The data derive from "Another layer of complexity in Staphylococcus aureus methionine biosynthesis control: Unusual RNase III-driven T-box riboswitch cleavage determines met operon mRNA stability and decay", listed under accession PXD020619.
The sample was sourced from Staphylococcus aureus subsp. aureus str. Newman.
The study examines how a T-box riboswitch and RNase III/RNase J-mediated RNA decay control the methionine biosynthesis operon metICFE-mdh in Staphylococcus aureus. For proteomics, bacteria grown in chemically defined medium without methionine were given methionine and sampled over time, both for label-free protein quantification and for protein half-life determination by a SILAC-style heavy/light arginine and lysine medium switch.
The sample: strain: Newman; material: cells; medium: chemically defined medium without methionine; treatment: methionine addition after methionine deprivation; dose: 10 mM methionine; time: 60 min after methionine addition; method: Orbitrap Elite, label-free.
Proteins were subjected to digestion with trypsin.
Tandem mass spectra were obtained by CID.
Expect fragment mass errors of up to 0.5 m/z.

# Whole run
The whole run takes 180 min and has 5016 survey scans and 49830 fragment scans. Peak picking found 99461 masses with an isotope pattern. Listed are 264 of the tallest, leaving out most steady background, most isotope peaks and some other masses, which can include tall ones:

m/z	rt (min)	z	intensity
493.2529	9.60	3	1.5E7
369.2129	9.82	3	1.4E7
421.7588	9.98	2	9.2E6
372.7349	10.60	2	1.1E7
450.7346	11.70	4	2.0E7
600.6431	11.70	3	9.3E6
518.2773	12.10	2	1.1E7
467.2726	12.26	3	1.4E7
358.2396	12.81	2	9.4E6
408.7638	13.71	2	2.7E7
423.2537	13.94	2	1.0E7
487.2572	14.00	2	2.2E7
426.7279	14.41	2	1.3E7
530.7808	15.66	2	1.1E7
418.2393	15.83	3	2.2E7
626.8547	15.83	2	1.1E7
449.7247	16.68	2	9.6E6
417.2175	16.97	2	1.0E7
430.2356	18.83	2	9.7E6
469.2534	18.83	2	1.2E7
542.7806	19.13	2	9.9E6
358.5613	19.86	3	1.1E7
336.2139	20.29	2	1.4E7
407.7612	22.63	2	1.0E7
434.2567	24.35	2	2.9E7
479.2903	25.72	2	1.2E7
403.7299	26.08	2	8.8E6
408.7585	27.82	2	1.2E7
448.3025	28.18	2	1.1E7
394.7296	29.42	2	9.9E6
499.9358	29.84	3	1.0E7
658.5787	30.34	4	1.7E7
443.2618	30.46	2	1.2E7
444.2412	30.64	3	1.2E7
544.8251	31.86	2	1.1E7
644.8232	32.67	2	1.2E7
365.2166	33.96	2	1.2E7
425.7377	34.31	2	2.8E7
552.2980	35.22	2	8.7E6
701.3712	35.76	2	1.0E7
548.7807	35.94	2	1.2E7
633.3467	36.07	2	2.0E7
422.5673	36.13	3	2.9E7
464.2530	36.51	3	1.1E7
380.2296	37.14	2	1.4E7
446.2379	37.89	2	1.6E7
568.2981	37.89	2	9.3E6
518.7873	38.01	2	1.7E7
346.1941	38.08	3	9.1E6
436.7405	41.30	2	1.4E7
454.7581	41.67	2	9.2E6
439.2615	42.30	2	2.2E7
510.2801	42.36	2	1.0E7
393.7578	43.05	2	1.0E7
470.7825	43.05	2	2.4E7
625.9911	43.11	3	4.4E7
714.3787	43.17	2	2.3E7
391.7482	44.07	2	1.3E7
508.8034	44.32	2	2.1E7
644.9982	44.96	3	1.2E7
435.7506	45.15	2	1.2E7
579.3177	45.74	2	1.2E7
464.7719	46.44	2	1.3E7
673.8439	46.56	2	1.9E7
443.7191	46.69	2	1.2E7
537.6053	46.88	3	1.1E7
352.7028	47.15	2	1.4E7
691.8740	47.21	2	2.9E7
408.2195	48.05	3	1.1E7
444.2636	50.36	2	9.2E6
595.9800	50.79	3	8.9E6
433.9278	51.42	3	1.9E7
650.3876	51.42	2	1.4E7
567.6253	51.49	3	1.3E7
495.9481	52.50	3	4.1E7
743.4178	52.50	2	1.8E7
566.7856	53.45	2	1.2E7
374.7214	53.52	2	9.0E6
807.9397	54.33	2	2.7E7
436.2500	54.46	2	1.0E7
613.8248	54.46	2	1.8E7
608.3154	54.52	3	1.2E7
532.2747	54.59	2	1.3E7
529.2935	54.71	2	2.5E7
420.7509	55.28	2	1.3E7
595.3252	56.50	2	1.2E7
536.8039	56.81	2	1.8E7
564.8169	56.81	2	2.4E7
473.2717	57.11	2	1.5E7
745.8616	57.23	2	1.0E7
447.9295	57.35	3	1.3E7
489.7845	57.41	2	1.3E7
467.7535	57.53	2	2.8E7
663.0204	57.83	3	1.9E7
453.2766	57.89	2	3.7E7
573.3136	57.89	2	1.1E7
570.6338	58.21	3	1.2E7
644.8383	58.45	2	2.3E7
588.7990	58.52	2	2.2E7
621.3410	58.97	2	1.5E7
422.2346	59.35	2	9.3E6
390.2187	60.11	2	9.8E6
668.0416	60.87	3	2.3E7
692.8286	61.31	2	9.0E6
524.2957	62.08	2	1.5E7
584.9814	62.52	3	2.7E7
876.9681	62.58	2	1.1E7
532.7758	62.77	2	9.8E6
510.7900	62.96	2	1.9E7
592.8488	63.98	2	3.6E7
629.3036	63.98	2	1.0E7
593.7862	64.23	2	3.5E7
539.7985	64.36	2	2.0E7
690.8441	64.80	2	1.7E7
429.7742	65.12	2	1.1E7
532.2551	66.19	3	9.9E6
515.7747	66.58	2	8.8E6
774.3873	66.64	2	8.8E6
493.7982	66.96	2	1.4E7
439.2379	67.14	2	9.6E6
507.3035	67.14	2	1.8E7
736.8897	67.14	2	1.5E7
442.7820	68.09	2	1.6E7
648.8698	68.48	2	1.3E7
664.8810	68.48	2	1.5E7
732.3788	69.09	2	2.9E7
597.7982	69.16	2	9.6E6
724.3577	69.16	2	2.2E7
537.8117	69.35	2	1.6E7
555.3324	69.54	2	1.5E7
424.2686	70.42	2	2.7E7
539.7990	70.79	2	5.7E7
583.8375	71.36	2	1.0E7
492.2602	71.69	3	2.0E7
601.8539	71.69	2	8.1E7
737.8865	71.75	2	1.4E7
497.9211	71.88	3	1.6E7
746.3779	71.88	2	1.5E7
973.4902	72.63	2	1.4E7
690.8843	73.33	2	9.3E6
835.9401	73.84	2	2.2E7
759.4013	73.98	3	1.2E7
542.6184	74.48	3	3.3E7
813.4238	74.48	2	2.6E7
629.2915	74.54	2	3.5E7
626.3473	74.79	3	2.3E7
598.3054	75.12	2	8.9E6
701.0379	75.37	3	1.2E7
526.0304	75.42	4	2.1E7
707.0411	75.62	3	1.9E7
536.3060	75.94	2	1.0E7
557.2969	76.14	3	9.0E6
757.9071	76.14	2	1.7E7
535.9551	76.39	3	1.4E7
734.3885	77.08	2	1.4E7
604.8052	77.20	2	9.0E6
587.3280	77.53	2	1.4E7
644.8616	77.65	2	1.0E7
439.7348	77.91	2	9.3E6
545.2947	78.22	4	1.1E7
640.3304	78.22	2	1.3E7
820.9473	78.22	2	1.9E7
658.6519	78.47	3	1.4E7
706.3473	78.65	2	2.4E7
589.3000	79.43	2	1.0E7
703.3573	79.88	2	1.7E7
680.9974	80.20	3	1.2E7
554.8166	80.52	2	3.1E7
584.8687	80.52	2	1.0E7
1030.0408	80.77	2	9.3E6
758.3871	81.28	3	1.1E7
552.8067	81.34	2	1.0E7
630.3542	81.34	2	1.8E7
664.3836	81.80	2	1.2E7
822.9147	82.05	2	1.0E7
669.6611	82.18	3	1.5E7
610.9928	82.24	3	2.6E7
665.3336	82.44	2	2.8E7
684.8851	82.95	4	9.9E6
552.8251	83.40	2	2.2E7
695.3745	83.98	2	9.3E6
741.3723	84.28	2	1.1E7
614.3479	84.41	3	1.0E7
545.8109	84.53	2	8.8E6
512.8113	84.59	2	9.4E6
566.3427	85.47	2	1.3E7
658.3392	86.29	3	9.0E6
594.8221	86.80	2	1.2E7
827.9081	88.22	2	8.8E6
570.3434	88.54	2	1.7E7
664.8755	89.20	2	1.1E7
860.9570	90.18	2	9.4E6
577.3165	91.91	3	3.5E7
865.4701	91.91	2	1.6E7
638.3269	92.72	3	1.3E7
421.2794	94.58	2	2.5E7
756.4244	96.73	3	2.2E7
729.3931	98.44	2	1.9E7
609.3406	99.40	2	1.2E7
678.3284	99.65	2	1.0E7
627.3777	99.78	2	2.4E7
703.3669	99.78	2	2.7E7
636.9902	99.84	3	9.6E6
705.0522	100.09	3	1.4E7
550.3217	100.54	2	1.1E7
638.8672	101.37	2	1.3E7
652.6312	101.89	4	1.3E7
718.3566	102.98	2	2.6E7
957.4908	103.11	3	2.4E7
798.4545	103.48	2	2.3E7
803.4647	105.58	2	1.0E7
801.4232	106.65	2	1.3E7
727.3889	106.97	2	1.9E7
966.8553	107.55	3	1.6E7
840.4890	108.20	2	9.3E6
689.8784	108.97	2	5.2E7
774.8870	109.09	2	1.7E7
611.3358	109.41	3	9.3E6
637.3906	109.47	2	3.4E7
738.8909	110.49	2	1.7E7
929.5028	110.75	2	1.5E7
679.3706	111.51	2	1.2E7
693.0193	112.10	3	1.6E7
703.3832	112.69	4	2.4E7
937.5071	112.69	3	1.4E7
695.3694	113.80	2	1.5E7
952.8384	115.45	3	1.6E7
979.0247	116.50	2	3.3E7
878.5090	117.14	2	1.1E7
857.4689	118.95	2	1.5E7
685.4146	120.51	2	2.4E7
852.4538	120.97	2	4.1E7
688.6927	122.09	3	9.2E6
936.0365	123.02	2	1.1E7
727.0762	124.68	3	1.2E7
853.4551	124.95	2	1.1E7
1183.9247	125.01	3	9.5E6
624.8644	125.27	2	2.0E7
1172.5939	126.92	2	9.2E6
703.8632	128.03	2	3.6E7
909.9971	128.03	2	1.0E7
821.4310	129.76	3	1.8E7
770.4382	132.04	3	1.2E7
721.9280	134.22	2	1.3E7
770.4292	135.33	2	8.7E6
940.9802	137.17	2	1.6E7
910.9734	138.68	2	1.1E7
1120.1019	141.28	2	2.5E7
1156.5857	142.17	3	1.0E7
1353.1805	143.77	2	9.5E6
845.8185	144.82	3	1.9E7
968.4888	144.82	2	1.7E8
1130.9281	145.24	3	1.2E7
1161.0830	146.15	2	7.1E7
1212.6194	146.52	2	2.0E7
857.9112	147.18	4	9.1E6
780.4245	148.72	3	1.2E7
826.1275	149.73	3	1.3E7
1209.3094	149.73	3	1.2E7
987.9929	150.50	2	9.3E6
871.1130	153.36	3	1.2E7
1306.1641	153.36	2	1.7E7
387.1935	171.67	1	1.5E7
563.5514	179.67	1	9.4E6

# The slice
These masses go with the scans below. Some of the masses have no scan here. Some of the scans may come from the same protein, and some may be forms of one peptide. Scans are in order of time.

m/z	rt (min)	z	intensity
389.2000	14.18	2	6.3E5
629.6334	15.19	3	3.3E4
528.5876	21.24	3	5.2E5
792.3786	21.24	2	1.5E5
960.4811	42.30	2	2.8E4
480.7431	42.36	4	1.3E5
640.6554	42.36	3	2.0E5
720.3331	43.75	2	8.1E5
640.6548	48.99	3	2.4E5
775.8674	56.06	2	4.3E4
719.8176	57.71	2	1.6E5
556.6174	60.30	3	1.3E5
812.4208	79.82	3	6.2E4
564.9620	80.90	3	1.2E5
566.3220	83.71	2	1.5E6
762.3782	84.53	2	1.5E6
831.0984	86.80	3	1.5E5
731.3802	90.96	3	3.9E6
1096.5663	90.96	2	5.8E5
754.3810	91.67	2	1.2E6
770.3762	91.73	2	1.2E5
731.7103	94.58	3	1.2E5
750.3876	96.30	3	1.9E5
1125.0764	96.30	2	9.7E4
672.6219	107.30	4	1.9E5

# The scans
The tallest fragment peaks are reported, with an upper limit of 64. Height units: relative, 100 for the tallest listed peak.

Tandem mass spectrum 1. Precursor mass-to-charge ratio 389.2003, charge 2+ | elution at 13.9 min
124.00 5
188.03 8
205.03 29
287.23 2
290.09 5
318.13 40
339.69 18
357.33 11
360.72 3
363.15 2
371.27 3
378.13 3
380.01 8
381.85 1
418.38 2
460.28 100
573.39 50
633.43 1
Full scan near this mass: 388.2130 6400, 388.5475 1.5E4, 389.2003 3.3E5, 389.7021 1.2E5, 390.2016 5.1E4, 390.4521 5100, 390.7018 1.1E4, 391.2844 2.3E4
Peaks accounted for: y3 +STR 363.15 | y4 +P 460.28 | y5 +L 573.39 | y5²⁺ 287.23 | y6²⁺ +M(ox) 360.72 | b2 +GM(ox) 205.03 | b3 +L 318.13 | b2-NH3 188.03 | a3 290.09 | p-H2O²⁺ 380.01
Possible sequences:
1) GM(ox)LPSTR (prob. 99%)
Source protein: Large ribosomal subunit protein uL13 (rplM, A6QJ60)

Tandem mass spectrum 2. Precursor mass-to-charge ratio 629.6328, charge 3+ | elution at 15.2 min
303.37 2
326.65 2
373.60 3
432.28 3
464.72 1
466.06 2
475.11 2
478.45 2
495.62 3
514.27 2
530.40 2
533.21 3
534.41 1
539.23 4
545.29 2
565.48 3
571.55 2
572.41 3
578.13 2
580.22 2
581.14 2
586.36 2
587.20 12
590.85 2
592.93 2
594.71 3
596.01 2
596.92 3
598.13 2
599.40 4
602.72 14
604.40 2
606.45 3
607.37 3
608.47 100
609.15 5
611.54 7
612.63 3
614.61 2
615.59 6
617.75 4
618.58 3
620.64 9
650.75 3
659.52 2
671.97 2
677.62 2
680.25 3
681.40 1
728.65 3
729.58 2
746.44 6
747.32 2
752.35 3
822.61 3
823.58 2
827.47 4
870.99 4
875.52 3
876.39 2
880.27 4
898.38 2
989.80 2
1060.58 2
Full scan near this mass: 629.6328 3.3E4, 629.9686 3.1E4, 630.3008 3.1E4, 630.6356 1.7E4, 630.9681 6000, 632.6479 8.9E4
Peaks accounted for: y2 +RK 303.37 | y6 746.44 | y7 +E 875.52 | y9 +AN 1060.58 | y10²⁺ +M(ox) 604.40 | b4 533.21 | b6 +FM(ox) 827.47 | y6 iso1 747.32 | y7 iso1 876.39
Possible sequences:
1) M(ox)RQTFM(ox)ANESNIERK (prob. 99%)
Source protein: Large ribosomal subunit protein uL13 (rplM, A6QJ60)

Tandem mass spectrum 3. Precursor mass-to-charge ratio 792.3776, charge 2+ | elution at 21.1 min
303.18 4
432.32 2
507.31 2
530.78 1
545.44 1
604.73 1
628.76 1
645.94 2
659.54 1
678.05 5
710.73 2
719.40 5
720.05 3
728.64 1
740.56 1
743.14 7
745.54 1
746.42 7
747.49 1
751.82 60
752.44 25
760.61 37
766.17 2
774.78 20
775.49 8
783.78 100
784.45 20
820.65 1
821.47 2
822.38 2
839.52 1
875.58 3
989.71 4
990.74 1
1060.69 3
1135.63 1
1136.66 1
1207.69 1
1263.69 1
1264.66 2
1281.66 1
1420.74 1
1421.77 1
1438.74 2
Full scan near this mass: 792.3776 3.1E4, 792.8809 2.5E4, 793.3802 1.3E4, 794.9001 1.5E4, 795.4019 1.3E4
Compared with scan 2, the neutral mass is about 303.14 Da lighter. Recurring here: that scan's y2, y6, y7 and y9.
Peaks accounted for: y2 +RK 303.18 | y3 +E 432.32 | y6 +SNI 746.42 | y7 +E 875.58 | y8 +N 989.71 | y9 +A 1060.69 | y11²⁺ +FM(ox) 678.05 | b4-NH3 507.31 | p-H2O²⁺ 783.78 | y6 iso1 747.49 | y8 iso1 990.74
Possible sequences:
1) QTFM(ox)ANESNIERK (prob. 99%)
Source protein: Large ribosomal subunit protein uL13 (rplM, A6QJ60)

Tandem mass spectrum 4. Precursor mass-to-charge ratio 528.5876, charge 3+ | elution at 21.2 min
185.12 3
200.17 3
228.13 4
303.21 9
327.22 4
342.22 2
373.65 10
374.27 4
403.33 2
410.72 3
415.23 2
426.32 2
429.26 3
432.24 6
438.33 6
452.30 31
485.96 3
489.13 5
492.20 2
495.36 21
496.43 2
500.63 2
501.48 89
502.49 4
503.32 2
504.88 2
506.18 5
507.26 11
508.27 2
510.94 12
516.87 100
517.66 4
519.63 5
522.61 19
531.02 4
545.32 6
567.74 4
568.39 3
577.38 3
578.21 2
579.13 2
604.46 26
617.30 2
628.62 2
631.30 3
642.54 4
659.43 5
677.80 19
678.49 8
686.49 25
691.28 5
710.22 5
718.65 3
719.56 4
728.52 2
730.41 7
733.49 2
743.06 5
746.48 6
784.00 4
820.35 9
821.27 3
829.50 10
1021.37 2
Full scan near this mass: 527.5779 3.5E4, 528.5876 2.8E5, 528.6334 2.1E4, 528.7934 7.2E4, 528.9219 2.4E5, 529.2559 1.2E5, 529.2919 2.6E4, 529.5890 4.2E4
The same neutral mass as scan 3, at another charge and at about the same time. Shared peaks include that scan's y2, y3, y6 and y11²⁺.
Peaks accounted for: y2 +RK 303.21 | y3 +E 432.24 | y4 +I 545.32 | y5 +N 659.43 | y6 +S 746.48 | y6²⁺ 373.65 | y7²⁺ +E 438.33 | y8²⁺ +N 495.36 | y10²⁺ +M(ox)A 604.46 | y11²⁺ +F 677.80 | y11³⁺ 452.30 | y3-NH3 415.23 | b4-H2O 506.18 | b4-NH3 507.26 | b6-H2O 691.28 | b7-H2O 820.35 | b9-H2O 1021.37 | p-H2O³⁺ 522.61 | b4-NH3 iso1 508.27
Possible sequences:
1) QTFM(ox)ANESNIERK (prob. 99%)
Source protein: Large ribosomal subunit protein uL13 (rplM, A6QJ60)

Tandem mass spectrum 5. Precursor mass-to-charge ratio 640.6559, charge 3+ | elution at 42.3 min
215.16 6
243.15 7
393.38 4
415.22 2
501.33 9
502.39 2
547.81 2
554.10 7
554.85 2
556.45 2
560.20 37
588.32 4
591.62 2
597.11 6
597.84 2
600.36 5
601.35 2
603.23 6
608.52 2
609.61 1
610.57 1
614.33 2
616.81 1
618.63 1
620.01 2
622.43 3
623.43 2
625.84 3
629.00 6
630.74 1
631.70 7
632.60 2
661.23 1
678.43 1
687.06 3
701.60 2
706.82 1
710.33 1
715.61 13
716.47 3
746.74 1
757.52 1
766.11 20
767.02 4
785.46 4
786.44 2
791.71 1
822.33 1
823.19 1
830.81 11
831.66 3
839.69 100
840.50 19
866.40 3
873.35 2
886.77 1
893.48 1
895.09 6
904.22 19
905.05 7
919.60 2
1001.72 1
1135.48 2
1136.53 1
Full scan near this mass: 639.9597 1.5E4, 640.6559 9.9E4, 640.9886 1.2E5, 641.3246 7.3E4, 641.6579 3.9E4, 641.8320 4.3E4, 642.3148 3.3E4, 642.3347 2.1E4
Peaks accounted for: y4 600.36 | y5 +K(cam) 785.46 | y5²⁺ 393.38 | y10²⁺ 687.06 | y11²⁺ +G 715.61 | y12²⁺ +T 766.11 | y13²⁺ +F 839.69 | y13³⁺ 560.20 | y14²⁺ +E 904.22 | y14³⁺ 603.23 | b2 +IE 243.15 | y14-H2O²⁺ 895.09 | a2 215.16 | y3 or y7²⁺ 501.33 | y13-H2O²⁺ or y13-NH3²⁺ 830.81 | y4 iso1 601.35 | y5 iso1 786.44
Possible sequences:
1) IEFTGNKETDK(cam)VYYR (prob. 90%)
Source protein: Large ribosomal subunit protein uL13 (rplM, A6QJ60)

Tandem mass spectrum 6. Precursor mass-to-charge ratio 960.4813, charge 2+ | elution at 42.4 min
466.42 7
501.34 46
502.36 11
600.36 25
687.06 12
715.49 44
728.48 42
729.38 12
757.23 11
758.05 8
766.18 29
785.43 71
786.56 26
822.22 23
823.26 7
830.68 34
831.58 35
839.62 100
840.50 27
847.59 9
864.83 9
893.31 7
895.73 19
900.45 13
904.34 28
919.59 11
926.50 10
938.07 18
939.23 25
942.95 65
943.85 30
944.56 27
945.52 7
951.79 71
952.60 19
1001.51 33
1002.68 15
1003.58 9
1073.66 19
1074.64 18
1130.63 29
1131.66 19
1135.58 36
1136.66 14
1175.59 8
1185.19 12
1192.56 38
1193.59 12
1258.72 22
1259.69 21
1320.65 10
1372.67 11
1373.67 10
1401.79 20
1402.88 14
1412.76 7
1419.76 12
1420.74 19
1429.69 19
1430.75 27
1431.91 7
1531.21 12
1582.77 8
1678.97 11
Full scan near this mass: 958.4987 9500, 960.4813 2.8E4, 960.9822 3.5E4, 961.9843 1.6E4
Peaks accounted for: y3 +YYR 501.34 | y4 +V 600.36 | y5 +K(cam) 785.43 | y6 +D 900.45 | y7 +T 1001.51 | y8 +E 1130.63 | y9 +K 1258.72 | y10 +N 1372.67 | y10²⁺ 687.06 | y11 +G 1429.69 | y11²⁺ 715.49 | y12²⁺ +T 766.18 | y13²⁺ +F 839.62 | b8 919.59 | b10 +TD 1135.58 | b11 +K(cam) 1320.65 | b12 +V 1419.76 | b13 +Y 1582.77 | y11-NH3 1412.76 | b12-H2O 1401.79 | p-H2O²⁺ 951.79 | y3 iso1 502.36 | y5 iso1 786.56 | y7 iso1 1002.68 | y8 iso1 1131.66 | b10 iso1 1136.66 | y9 iso1 1259.69 | y10 iso1 1373.67 | b12-H2O iso1 1402.88
Possible sequences:
1) IEFTGNKETDK(cam)VYYR (prob. 35%)
2) IEFTGNKETD(cam)KVYYR (prob. 30%)
3) IEFTGNK(cam)ETDKVYYR (prob. 5%)
4) none of these (prob. 30%)
Source protein: Large ribosomal subunit protein uL13 (rplM, A6QJ60), if the peptide is right

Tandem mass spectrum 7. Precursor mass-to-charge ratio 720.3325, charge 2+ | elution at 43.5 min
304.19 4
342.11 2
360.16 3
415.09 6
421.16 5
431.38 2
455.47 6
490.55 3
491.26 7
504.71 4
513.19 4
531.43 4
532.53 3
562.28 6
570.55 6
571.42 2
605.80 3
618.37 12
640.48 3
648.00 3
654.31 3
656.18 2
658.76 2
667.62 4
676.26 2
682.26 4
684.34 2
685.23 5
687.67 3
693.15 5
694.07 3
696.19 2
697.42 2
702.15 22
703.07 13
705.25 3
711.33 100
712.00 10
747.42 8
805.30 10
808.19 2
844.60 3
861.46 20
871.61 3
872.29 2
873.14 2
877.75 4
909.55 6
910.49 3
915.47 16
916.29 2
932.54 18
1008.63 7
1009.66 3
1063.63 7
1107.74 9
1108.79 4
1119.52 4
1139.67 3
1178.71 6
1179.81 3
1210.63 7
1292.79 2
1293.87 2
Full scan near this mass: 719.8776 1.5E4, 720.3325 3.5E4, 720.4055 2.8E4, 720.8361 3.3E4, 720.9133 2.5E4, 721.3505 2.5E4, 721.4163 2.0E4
Peaks accounted for: y2 +ER 304.19 | y4 +NI 531.43 | y5 +S 618.37 | y6 +E 747.42 | y7 +N 861.46 | y8 +A 932.54 | y9 +M 1063.63 | y10 +F 1210.63 | y10²⁺ 605.80 | b8 909.55 | y8-NH3 915.47 | b3-NH3 360.16 | b4-NH3 491.26 | b5-NH3 562.28 | b6-NH3 676.26 | b7-NH3 805.30 | b10-NH3 1119.52 | p-H2O²⁺ 711.33 | b8 iso1 910.49 | y8-NH3 iso1 916.29
Possible sequences:
1) QTFMANESNIER (prob. 99%)
Source protein: Large ribosomal subunit protein uL13 (rplM, A6QJ60)

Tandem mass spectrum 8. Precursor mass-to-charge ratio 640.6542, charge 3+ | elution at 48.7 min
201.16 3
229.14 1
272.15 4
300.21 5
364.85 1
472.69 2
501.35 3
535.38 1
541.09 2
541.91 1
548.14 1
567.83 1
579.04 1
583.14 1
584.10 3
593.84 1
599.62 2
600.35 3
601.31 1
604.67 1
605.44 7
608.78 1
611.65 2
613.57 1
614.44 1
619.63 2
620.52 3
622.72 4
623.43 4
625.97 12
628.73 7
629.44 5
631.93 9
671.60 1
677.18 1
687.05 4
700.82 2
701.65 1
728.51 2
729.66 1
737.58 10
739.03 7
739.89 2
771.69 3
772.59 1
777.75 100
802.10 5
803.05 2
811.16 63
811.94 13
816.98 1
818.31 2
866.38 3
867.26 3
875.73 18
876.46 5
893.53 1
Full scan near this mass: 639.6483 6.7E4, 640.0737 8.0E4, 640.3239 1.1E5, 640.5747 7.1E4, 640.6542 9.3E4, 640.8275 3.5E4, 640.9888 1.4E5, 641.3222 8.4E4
Peaks accounted for: y3 +YYR 501.35 | y4 +V 600.35 | y5 +K 728.51 | y11²⁺ 687.05 | y12²⁺ +T 737.58 | y13²⁺ +F 811.16 | y14²⁺ +E 875.73 | b2 +(cam)-IE 300.21 | b5 +FTG 605.44 | y13-H2O²⁺ 802.10 | a2 272.15 | y4 iso1 601.31 | y5 iso1 729.66
Possible sequences:
1) (cam)-IEFTGNKETDKVYYR (prob. 85%)
2) none of these (prob. 15%)
Source protein: Large ribosomal subunit protein uL13 (rplM, A6QJ60)

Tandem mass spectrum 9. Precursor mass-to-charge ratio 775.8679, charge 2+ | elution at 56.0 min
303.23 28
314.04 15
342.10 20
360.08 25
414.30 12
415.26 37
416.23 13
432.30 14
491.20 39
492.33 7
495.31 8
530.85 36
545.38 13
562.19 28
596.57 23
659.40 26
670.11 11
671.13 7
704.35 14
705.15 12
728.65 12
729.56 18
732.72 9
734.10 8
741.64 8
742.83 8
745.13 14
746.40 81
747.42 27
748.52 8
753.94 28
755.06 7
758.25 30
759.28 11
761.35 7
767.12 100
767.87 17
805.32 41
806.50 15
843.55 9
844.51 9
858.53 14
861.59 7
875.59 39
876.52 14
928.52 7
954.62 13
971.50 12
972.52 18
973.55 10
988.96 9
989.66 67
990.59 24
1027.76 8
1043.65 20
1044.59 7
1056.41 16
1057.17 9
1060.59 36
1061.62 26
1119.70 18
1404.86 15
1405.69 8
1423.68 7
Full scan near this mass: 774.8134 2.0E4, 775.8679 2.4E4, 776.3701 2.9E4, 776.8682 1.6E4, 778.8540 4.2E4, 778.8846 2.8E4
Relative to scan 3, this peptide measures about 33.02 Da lighter. The peaks in common include scan 3's y2, y3, y6, y7, y8 and y9.
Peaks accounted for: y2 +RK 303.23 | y3 +E 432.30 | y4 +I 545.38 | y5 +N 659.40 | y6 +S 746.40 | y7 +E 875.59 | y8 +N 989.66 | y8²⁺ 495.31 | y9 +A 1060.59 | y9²⁺ 530.85 | y10²⁺ +M 596.57 | y11²⁺ +F 670.11 | b3 +(pyro)-QTF 360.08 | b4 +M 491.20 | b5 +A 562.19 | b7 +NE 805.32 | y3-H2O 414.30 | y3-NH3 415.26 | y8-H2O 971.50 | y8-NH3 972.52 | b3-H2O 342.10 | p-H2O²⁺ 767.12 | y3-NH3 iso1 416.23 | b4 iso1 492.33 | y6 iso1 747.42 | b7 iso1 806.50 | y7 iso1 876.52 | y8-NH3 iso1 973.55 | y8 iso1 990.59 | y9 iso1 1061.62
Possible sequences:
1) (pyro)-QTFMANESNIERK (prob. 99%)
Source protein: Large ribosomal subunit protein uL13 (rplM, A6QJ60)

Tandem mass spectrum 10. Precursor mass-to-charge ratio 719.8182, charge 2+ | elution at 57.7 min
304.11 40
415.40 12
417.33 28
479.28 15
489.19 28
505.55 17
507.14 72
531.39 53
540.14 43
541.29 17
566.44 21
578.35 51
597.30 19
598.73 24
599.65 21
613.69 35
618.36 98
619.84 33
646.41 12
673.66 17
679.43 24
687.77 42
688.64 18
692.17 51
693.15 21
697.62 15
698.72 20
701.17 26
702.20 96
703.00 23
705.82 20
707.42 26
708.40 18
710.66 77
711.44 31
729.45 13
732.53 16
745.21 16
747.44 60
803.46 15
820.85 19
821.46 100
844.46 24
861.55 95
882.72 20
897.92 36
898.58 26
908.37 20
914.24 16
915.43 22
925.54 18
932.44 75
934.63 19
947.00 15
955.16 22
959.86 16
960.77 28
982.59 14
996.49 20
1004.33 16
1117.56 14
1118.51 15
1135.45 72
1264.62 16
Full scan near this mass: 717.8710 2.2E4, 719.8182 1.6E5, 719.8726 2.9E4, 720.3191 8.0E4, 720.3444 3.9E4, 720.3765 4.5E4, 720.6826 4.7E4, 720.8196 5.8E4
Against scan 7, the neutral mass is about 1.03 Da lighter. Recurring here: scan 7's y2, y4, y5, y6, y7 and y8.
Peaks accounted for: y2 +ER 304.11 | y3 +I 417.33 | y4 +N 531.39 | y5 +S 618.36 | y6 +E 747.44 | y7 +N 861.55 | y8 +A 932.44 | y10²⁺ +FM(ox) 613.69 | b4 507.14 | b5 +A 578.35 | b6 +N 692.17 | b7 +E 821.46 | b8 +S 908.37 | b10 +NI 1135.45 | b11 +E 1264.62 | y6-H2O 729.45 | y7-NH3 844.46 | y8-NH3 915.43 | b4-H2O 489.19 | b7-H2O 803.46 | b9-H2O 1004.33 | b10-H2O 1117.56 | b10-NH3 1118.51 | a4 479.28 | p-H2O²⁺ 710.66 | b6 iso1 693.15
Possible sequences:
1) (pyro)-QTFM(ox)ANESNIER (prob. 99%)
Source protein: Large ribosomal subunit protein uL13 (rplM, A6QJ60)

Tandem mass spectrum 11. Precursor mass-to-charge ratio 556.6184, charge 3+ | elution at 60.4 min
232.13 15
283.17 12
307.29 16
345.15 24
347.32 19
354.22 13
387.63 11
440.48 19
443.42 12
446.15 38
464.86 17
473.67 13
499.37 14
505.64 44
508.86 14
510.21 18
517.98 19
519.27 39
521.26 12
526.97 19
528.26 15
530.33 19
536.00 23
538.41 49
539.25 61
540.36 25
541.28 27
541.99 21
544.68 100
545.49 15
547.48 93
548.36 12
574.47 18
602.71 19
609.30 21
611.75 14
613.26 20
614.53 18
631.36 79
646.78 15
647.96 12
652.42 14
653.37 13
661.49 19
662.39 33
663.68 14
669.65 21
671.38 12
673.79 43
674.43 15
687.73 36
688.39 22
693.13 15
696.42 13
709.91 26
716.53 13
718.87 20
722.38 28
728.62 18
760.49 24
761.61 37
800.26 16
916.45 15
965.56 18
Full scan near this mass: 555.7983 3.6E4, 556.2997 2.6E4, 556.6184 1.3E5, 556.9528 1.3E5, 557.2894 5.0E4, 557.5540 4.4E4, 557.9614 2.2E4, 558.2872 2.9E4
Peaks accounted for: y2 +GR 232.13 | y3 +L 345.15 | y4 +T 446.15 | y5 +Q 574.47 | y6 +G 631.36 | y7 +E 760.49 | y9²⁺ +DA 473.67 | y10²⁺ +I 530.33 | y12²⁺ +YV 661.49 | b3 +KW(diox)Y 510.21 | b4 +V 609.30 | b5 +I 722.38 | b8²⁺ +DAE 519.27 | b9²⁺ +G 547.48 | b10²⁺ +Q 611.75 | b11²⁺ +T 662.39 | b12²⁺ +L 718.87
Possible sequences:
1) KW(diox)YVIDAEGQTLGR (prob. 80%)
2) none of these (prob. 20%)
Source protein: Large ribosomal subunit protein uL13 (rplM, A6QJ60), if the peptide is right

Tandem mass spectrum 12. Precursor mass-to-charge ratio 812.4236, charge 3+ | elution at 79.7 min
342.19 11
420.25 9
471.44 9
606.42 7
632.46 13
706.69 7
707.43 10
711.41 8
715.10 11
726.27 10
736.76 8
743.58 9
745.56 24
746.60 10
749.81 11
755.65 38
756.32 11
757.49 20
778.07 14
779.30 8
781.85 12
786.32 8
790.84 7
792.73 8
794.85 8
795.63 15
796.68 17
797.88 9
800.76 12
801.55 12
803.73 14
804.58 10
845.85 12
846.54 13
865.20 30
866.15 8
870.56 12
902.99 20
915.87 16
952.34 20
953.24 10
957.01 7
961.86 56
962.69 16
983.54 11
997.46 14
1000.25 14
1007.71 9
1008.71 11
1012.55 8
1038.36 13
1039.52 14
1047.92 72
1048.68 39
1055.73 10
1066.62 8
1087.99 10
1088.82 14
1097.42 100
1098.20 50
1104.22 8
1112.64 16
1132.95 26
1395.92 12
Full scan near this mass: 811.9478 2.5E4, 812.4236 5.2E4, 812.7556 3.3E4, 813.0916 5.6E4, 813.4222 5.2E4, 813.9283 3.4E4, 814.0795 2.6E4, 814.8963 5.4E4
Peaks accounted for: y4 420.25 | y6 +VI 632.46 | y7 +I 745.56 | y9 +YV 1007.71 | y16²⁺ 865.20 | y17²⁺ +T 915.87 | y18²⁺ +Y 997.46 | y19²⁺ +T 1047.92 | y20²⁺ +V 1097.42 | b3 +NKV 342.19 | b5 +TY 606.42 | b6 +T 707.43 | b8²⁺ +PH 471.44 | b13²⁺ 715.10 | b14²⁺ +Y 796.68 | b15²⁺ +V 845.85 | b17²⁺ +IV 952.34 | b18²⁺ +I 1008.71 | b19³⁺ +N(deam) 711.41 | b7-H2O 786.32 | a9 1012.55 | y7 iso1 746.60
Possible sequences:
1) NKVTYTPHVDTGDYVIVIN(deam)ASK (prob. 90%)
Source protein: Large ribosomal subunit protein uL13 (rplM, A6QJ60)

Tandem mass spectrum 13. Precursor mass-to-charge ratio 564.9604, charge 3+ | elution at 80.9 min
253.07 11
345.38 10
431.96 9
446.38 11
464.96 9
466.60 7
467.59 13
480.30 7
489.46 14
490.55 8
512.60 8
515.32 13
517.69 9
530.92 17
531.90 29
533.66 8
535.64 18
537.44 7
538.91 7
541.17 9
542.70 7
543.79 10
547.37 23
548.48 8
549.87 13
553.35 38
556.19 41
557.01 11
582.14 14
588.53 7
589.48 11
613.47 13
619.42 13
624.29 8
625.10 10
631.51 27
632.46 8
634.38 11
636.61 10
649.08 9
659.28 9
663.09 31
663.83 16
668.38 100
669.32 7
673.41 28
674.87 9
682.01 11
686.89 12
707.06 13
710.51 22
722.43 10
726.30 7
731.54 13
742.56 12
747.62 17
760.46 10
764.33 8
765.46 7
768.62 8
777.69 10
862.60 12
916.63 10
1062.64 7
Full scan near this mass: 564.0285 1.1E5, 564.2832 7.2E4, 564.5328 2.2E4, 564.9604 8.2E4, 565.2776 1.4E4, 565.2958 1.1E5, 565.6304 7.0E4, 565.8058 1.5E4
Peaks accounted for: y3 +LGR 345.38 | y4 +T 446.38 | y6 +GQ 631.51 | y7 +E 760.46 | b4 634.38 | b5 +I 747.62 | b6 +D 862.60 | b6²⁺ 431.96 | b7²⁺ +A 467.59 | b8 +E 1062.64 | b8²⁺ 531.90 | b11²⁺ +GQT 674.87 | b12²⁺ +L 731.54 | y6-H2O 613.47 | y6 iso1 632.46
Possible sequences:
1) (cam)-KWYVIDAEGQTLGR (prob. 30%)
2) K(cam)WYVIDAEGQTLGR (prob. 30%)
3) none of these (prob. 40%)
Source protein: Large ribosomal subunit protein uL13 (rplM, A6QJ60), if the peptide is right

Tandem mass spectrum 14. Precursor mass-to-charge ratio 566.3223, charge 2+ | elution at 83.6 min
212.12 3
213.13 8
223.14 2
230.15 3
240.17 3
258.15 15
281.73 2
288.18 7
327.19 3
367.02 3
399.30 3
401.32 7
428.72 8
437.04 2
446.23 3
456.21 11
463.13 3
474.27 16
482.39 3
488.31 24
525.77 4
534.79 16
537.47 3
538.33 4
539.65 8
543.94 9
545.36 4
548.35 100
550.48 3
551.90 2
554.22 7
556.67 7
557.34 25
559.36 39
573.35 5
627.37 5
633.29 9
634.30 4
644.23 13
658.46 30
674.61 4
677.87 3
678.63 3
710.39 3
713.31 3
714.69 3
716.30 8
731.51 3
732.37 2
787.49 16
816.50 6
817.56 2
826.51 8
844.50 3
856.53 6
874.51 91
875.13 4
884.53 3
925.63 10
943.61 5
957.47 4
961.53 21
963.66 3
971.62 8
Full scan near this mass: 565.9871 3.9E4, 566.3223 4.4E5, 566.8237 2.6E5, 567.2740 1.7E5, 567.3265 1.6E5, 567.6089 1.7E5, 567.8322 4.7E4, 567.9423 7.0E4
Peaks accounted for: y2 +LR 288.18 | y3 +I 401.32 | y4 +S 488.31 | y5 +A 559.36 | y6 +V 658.46 | y7 +E 787.49 | y8 +S 874.51 | y9 +S 961.53 | b2 +(cam)-LS 258.15 | b4 +SE 474.27 | b5 +V 573.35 | b6 +A 644.23 | b7 +S 731.51 | b8 +I 844.50 | b9 +L 957.47 | y8-H2O 856.53 | y9-H2O 943.61 | b2-H2O 240.17 | b3-H2O 327.19 | b4-H2O 456.21 | b7-H2O 713.31 | b8-H2O 826.51 | a2 230.15 | a4 446.23 | p-H2O²⁺ 557.34
Possible sequences:
1) (cam)-LSSEVASILR (prob. 80%)
2) none of these (prob. 20%)
Source protein: Large ribosomal subunit protein uL13 (rplM, A6QJ60), if the peptide is right

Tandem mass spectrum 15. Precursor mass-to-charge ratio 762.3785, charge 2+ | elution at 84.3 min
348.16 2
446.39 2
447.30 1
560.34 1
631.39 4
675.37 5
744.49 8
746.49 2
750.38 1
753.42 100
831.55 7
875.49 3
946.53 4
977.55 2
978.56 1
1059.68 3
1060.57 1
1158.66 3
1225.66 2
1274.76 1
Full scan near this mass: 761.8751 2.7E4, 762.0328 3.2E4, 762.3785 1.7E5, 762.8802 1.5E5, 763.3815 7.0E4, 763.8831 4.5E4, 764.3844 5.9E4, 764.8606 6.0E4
Peaks accounted for: y4 446.39 | y6 +GQ 631.39 | y8 +AE 831.55 | y9 +D 946.53 | y10 +I 1059.68 | y11 +V 1158.66 | b4-H2O 560.34 | b5-H2O 675.37 | b6-H2O 746.49 | b7-H2O 875.49 | b11-H2O 1274.76 | p-H2O²⁺ 753.42
Possible sequences:
1) W(ox)YVIDAEGQTLGR (prob. 75%)
2) none of these (prob. 25%)
Source protein: Large ribosomal subunit protein uL13 (rplM, A6QJ60), if the peptide is right

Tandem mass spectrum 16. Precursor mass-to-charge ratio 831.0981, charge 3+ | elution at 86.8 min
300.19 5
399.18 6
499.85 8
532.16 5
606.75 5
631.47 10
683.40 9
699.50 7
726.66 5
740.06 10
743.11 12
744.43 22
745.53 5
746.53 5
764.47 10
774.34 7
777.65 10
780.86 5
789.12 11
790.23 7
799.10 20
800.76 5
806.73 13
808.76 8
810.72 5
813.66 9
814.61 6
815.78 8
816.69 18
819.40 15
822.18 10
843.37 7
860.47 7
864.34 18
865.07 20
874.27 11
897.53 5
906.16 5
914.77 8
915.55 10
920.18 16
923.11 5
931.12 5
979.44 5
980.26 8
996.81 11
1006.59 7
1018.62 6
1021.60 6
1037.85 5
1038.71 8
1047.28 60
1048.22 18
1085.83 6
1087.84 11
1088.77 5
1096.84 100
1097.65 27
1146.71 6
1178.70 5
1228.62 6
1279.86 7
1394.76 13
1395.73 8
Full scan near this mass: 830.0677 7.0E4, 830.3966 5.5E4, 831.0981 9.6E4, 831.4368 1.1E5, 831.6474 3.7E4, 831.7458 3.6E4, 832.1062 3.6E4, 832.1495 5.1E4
Peaks accounted for: y6 631.47 | y7 +I 744.43 | y9 +YV 1006.59 | y11 +GD 1178.70 | y12 +T 1279.86 | y13 +D 1394.76 | y16²⁺ +PHV 864.34 | y18²⁺ +YT 996.81 | y19²⁺ +T 1047.28 | y20²⁺ +V 1096.84 | b2 +(cam)-NK 300.19 | b3 +V 399.18 | b6 +TYT 764.47 | b8²⁺ +PH 499.85 | b16²⁺ 931.12 | y17-H2O²⁺ 906.16 | y20-H2O²⁺ 1087.84 | b6-H2O 746.53 | y7 iso1 745.53 | y13 iso1 1395.73
Possible sequences:
1) (cam)-NKVTYTPHVDTGDYVIVINASK (prob. 65%)
2) NK(cam)VTYTPHVDTGDYVIVINASK (prob. 10%)
3) none of these (prob. 25%)
Source protein: Large ribosomal subunit protein uL13 (rplM, A6QJ60), if the peptide is right

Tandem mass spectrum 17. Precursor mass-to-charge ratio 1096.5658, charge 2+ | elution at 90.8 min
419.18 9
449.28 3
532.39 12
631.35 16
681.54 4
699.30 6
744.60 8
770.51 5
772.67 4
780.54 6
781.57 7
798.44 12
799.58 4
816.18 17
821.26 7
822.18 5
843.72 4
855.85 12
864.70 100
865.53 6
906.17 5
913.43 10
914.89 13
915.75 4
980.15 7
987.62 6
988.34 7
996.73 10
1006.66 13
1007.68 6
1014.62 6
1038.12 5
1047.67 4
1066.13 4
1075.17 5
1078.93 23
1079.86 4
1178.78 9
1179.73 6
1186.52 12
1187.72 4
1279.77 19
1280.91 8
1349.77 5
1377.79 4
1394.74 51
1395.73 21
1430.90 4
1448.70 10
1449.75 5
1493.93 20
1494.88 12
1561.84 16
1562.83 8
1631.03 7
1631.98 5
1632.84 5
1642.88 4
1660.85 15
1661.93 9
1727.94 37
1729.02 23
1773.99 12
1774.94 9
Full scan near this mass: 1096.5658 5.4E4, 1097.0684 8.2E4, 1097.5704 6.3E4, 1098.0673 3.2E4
Peaks accounted for: y4 419.18 | y5 +I 532.39 | y6 +V 631.35 | y7 +I 744.60 | y8 +V 843.72 | y9 +Y 1006.66 | y11 +GD 1178.78 | y12 +T 1279.77 | y13 +D 1394.74 | y14 +V 1493.93 | y15 +H 1631.03 | y15²⁺ 816.18 | y16 +P 1727.94 | y16²⁺ 864.70 | y17²⁺ +T 914.89 | y18²⁺ +Y 996.73 | b6 699.30 | b7 +V 798.44 | b8 +D 913.43 | b9 +T 1014.62 | b11 +GD 1186.52 | b12 +Y 1349.77 | b13 +V 1448.70 | b14 +I 1561.84 | b15 +V 1660.85 | b16 +I 1773.99 | y13-NH3 1377.79 | y18-H2O²⁺ 987.62 | y19-H2O²⁺ 1038.12 | b7-H2O 780.54 | b15-H2O 1642.88 | a7 770.51 | b7 iso1 799.58 | y9 iso1 1007.68 | y11 iso1 1179.73 | b11 iso1 1187.72 | y12 iso1 1280.91 | y13 iso1 1395.73 | b13 iso1 1449.75 | y14 iso1 1494.88 | b14 iso1 1562.83 | y15 iso1 1631.98 | b15 iso1 1661.93 | y16 iso1 1729.02 | b16 iso1 1774.94
Possible sequences:
1) VTYTPHVDTGDYVIVINASK (prob. 99%)
Source protein: Large ribosomal subunit protein uL13 (rplM, A6QJ60)

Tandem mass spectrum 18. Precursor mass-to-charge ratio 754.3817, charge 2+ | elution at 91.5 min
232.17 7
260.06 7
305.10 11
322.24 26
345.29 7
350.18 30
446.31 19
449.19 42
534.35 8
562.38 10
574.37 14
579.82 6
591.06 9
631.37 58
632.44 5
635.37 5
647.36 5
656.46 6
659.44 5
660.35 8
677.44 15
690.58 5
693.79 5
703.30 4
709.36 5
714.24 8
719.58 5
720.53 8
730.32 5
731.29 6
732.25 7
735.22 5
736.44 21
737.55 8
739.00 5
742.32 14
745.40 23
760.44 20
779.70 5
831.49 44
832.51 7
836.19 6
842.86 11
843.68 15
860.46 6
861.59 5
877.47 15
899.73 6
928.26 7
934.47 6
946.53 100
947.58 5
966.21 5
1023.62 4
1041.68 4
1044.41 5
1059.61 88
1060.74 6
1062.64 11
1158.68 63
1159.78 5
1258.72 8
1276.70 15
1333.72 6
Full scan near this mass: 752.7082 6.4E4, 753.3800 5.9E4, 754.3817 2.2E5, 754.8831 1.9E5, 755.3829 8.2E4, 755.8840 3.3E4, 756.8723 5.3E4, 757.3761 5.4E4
Peaks accounted for: y2 +GR 232.17 | y3 +L 345.29 | y4 +T 446.31 | y5 +Q 574.37 | y6 +G 631.37 | y7 +E 760.44 | y8 +A 831.49 | y9 +D 946.53 | y10 +I 1059.61 | y11 +V 1158.68 | y11²⁺ 579.82 | b2 +WY 350.18 | b3 +V 449.19 | b4 +I 562.38 | b5 +D 677.44 | b7 +AE 877.47 | b8 +G 934.47 | b9 +Q 1062.64 | b11 +TL 1276.70 | b12 +G 1333.72 | y10-H2O 1041.68 | b5-H2O 659.44 | b5-NH3 660.35 | b6-H2O 730.32 | b7-NH3 860.46 | b11-H2O 1258.72 | a2 322.24 | a4 534.35 | a6 720.53 | p-H2O²⁺ 745.40 | y6 iso1 632.44 | y8 iso1 832.51 | y9 iso1 947.58 | y10 iso1 1060.74 | y11 iso1 1159.78
Possible sequences:
1) WYVIDAEGQTLGR (prob. 99%)
Source protein: Large ribosomal subunit protein uL13 (rplM, A6QJ60)

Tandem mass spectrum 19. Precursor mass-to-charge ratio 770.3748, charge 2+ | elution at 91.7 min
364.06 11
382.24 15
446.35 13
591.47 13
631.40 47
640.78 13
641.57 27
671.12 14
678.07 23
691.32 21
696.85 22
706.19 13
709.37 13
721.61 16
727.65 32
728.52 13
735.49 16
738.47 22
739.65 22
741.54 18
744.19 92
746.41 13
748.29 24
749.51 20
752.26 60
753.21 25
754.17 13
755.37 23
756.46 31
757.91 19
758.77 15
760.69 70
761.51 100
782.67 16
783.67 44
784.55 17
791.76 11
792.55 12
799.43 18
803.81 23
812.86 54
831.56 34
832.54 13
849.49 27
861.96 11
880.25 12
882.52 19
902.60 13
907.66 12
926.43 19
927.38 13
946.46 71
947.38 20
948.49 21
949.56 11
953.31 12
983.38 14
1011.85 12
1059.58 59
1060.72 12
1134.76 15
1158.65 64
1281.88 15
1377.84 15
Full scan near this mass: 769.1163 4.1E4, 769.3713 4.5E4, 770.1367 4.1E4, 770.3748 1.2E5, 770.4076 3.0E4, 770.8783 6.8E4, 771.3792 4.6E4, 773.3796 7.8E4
Compared with scan 18, the neutral mass is about 31.99 Da heavier. The peaks in common include scan 18's y4, y6, y8, y9, y10 and y11. Shifted by that mass: scan 18's b2 to 382.24, b5 to 709.37.
Peaks accounted for: y4 446.35 | y6 +GQ 631.40 | y8 +AE 831.56 | y9 +D 946.46 | y10 +I 1059.58 | y11 +V 1158.65 | b2 +W(diox)Y 382.24 | b5 +VID 709.37 | b5-H2O 691.32 | b8-H2O 948.49 | p-H2O²⁺ 761.51 | y8 iso1 832.54 | y9 iso1 947.38 | b8-H2O iso1 949.56 | y10 iso1 1060.72
Possible sequences:
1) W(diox)YVIDAEGQTLGR (prob. 90%)
Source protein: Large ribosomal subunit protein uL13 (rplM, A6QJ60)

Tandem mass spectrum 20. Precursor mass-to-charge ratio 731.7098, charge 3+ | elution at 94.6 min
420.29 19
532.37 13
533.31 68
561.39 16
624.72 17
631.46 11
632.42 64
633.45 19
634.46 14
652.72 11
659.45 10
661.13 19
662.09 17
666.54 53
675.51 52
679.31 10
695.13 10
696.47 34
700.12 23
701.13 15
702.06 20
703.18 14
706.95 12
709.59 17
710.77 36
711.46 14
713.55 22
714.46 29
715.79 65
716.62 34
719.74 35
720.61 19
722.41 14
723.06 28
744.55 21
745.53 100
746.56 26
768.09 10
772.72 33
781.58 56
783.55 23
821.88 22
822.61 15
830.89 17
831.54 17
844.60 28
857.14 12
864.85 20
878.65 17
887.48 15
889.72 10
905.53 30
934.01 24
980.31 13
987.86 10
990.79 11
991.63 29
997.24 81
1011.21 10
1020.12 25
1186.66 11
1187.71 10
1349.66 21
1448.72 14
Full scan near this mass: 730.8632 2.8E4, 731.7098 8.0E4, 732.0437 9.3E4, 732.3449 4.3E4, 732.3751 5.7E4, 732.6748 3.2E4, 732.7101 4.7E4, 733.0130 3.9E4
Relative to scan 17, the neutral mass is about 0.99 Da heavier. Shared peaks include that scan's b11, b12 and b13.
Peaks accounted for: y4 420.29 | y5 +I 533.31 | y6 +V 632.42 | y7 +I 745.53 | y8 +V 844.60 | y18²⁺ 997.24 | b11 1186.66 | b12 +Y 1349.66 | b12²⁺ 675.51 | b13 +V 1448.72 | b14²⁺ +I 781.58 | b15²⁺ +V 830.89 | b16²⁺ +I 887.48 | b12-H2O²⁺ 666.54 | b14-H2O²⁺ 772.72 | b16-H2O²⁺ 878.65 | y6 iso1 633.45 | y7 iso1 746.56 | b11 iso1 1187.71
Possible sequences:
1) VTYTPHVDTGDYVIVIN(deam)ASK (prob. 95%)
Source protein: Large ribosomal subunit protein uL13 (rplM, A6QJ60)

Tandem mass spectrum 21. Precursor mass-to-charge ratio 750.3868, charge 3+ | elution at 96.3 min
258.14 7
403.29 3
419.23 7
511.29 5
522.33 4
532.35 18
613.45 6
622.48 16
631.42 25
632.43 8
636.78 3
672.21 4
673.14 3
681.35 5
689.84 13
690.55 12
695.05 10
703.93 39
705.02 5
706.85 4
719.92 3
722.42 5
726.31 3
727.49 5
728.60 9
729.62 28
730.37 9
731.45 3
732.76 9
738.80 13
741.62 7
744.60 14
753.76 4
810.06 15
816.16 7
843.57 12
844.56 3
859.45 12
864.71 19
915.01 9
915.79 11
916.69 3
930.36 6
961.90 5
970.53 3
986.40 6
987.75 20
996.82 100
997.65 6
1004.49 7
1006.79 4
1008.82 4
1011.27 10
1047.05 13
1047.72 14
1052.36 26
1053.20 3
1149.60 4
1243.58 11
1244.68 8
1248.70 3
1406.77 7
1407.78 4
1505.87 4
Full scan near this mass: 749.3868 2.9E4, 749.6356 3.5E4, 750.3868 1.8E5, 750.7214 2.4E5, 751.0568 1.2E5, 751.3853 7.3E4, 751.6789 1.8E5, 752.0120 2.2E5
Against scan 17, this peptide measures about 57.02 Da heavier. The peaks in common include scan 17's y4, y5, y6, y8, y15²⁺, y16²⁺, y17²⁺ and y18²⁺. Shifted by that mass: scan 17's b8 to 970.53, b11 to 1243.58, b12 to 1406.77, b13 to 1505.87.
Peaks accounted for: y4 419.23 | y5 +I 532.35 | y6 +V 631.42 | y8 +VI 843.57 | y15²⁺ 816.16 | y16²⁺ +P 864.71 | y17²⁺ +T 915.01 | y18²⁺ +Y 996.82 | y19²⁺ +T 1047.05 | b2 +(cam)-VT 258.14 | b4 +YT 522.33 | b8 970.53 | b11 +TGD 1243.58 | b11²⁺ 622.48 | b12 +Y 1406.77 | b12²⁺ 703.93 | b13 +V 1505.87 | b14²⁺ +I 810.06 | b15²⁺ +V 859.45 | b18²⁺ +INA 1008.82 | b19²⁺ +S 1052.36 | y7-NH3 727.49 | y18-H2O²⁺ 987.75 | b3-H2O 403.29 | b12-H2O²⁺ 695.05 | y6 iso1 632.43 | y8 iso1 844.56 | b11 iso1 1244.68 | b12 iso1 1407.78
Possible sequences:
1) (cam)-VTYTPHVDTGDYVIVINASK (prob. 80%)
2) none of these (prob. 20%)
Source protein: Large ribosomal subunit protein uL13 (rplM, A6QJ60), if the peptide is right

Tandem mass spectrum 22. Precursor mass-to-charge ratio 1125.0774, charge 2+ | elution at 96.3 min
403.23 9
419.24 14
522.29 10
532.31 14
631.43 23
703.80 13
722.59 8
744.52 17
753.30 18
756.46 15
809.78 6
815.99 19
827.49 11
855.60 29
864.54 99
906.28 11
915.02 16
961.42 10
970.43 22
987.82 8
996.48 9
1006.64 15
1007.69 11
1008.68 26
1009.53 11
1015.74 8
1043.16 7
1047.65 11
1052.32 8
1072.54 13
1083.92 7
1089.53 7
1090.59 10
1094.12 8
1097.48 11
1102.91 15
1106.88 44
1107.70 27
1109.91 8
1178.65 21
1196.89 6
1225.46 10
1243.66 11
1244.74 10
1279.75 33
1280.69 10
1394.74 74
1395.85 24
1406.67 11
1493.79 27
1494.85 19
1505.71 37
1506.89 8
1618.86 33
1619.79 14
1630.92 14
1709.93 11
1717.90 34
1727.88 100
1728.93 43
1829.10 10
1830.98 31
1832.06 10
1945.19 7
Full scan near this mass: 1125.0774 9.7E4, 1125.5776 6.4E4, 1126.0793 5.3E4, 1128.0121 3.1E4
Relative to scan 17, the neutral mass is about 57.02 Da heavier. Recurring here: scan 17's y13, y14, y15, y15²⁺, y16, y16²⁺, y17²⁺ and y18²⁺. Moved by the same mass: scan 17's b6 to 756.46, b8 to 970.43, b11 to 1243.66, b12 to 1406.67, b13 to 1505.71.
Peaks accounted for: y4 419.24 | y5 +I 532.31 | y6 +V 631.43 | y7 +I 744.52 | y9 +YV 1006.64 | y11 +GD 1178.65 | y12 +T 1279.75 | y13 +D 1394.74 | y14 +V 1493.79 | y15 +H 1630.92 | y15²⁺ 815.99 | y16 +P 1727.88 | y16²⁺ 864.54 | y17 +T 1829.10 | y17²⁺ 915.02 | y18²⁺ +Y 996.48 | b4 522.29 | b6 +PH 756.46 | b8 +VD 970.43 | b11 +TGD 1243.66 | b12 +Y 1406.67 | b13 +V 1505.71 | b14 +I 1618.86 | b14²⁺ 809.78 | b15 +V 1717.90 | b16 +I 1830.98 | b17 +N 1945.19 | b18²⁺ +A 1008.68 | b19²⁺ +S 1052.32 | y16-H2O 1709.93 | b3-H2O 403.23 | b19-H2O²⁺ 1043.16 | a7 827.49 | b7 or y16-H2O²⁺ 855.60 | y9 iso1 1007.69 | b11 iso1 1244.74 | y12 iso1 1280.69 | y13 iso1 1395.85 | y14 iso1 1494.85 | b13 iso1 1506.89 | b14 iso1 1619.79 | y16 iso1 1728.93 | b16 iso1 1832.06
Possible sequences:
1) (cam)-VTYTPHVDTGDYVIVINASK (prob. 65%)
2) none of these (prob. 35%)
Source protein: Large ribosomal subunit protein uL13 (rplM, A6QJ60), if the peptide is right

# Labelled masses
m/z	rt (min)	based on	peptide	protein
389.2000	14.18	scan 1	GM(ox)LPSTR	rplM
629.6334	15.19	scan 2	M(ox)RQTFM(ox)ANESNIERK	rplM
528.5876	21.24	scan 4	QTFM(ox)ANESNIERK	rplM
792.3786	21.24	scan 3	QTFM(ox)ANESNIERK	rplM
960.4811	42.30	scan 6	IEFTGNKETDK(cam)VYYR (only a guess)	rplM, if the peptide is right
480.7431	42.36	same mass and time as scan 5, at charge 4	IEFTGNKETDK(cam)VYYR	rplM
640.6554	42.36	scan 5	IEFTGNKETDK(cam)VYYR	rplM
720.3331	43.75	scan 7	QTFMANESNIER	rplM
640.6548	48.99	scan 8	(cam)-IEFTGNKETDKVYYR	rplM
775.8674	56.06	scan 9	(pyro)-QTFMANESNIERK	rplM
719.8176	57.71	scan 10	(pyro)-QTFM(ox)ANESNIER	rplM
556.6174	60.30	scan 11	KW(diox)YVIDAEGQTLGR (uncertain)	rplM, if the peptide is right
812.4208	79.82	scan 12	NKVTYTPHVDTGDYVIVIN(deam)ASK	rplM
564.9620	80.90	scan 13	(cam)-KWYVIDAEGQTLGR (only a guess)	rplM, if the peptide is right
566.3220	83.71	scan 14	(cam)-LSSEVASILR (uncertain)	rplM, if the peptide is right
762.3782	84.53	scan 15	W(ox)YVIDAEGQTLGR (uncertain)	rplM, if the peptide is right
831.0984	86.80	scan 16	(cam)-NKVTYTPHVDTGDYVIVINASK (uncertain)	rplM, if the peptide is right
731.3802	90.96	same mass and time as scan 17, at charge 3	VTYTPHVDTGDYVIVINASK	rplM
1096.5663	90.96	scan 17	VTYTPHVDTGDYVIVINASK	rplM
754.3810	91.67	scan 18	WYVIDAEGQTLGR	rplM
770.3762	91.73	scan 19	W(diox)YVIDAEGQTLGR	rplM
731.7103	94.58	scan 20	VTYTPHVDTGDYVIVIN(deam)ASK	rplM
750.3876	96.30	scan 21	(cam)-VTYTPHVDTGDYVIVINASK (uncertain)	rplM, if the peptide is right
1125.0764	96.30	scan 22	(cam)-VTYTPHVDTGDYVIVINASK (uncertain)	rplM, if the peptide is right
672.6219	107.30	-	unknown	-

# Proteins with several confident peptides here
- Scans 1, 2, 3, 4, 5, 7, 8, 9, 10, 12, 17, 18, 19 and 20: 8 peptides of Large ribosomal subunit protein uL13 (rplM, A6QJ60). These scans cover residues 1-28, 41-77 and 108-114 of its 145 residues. Scans 6, 11, 13, 14, 15, 16, 21 and 22 may belong here too.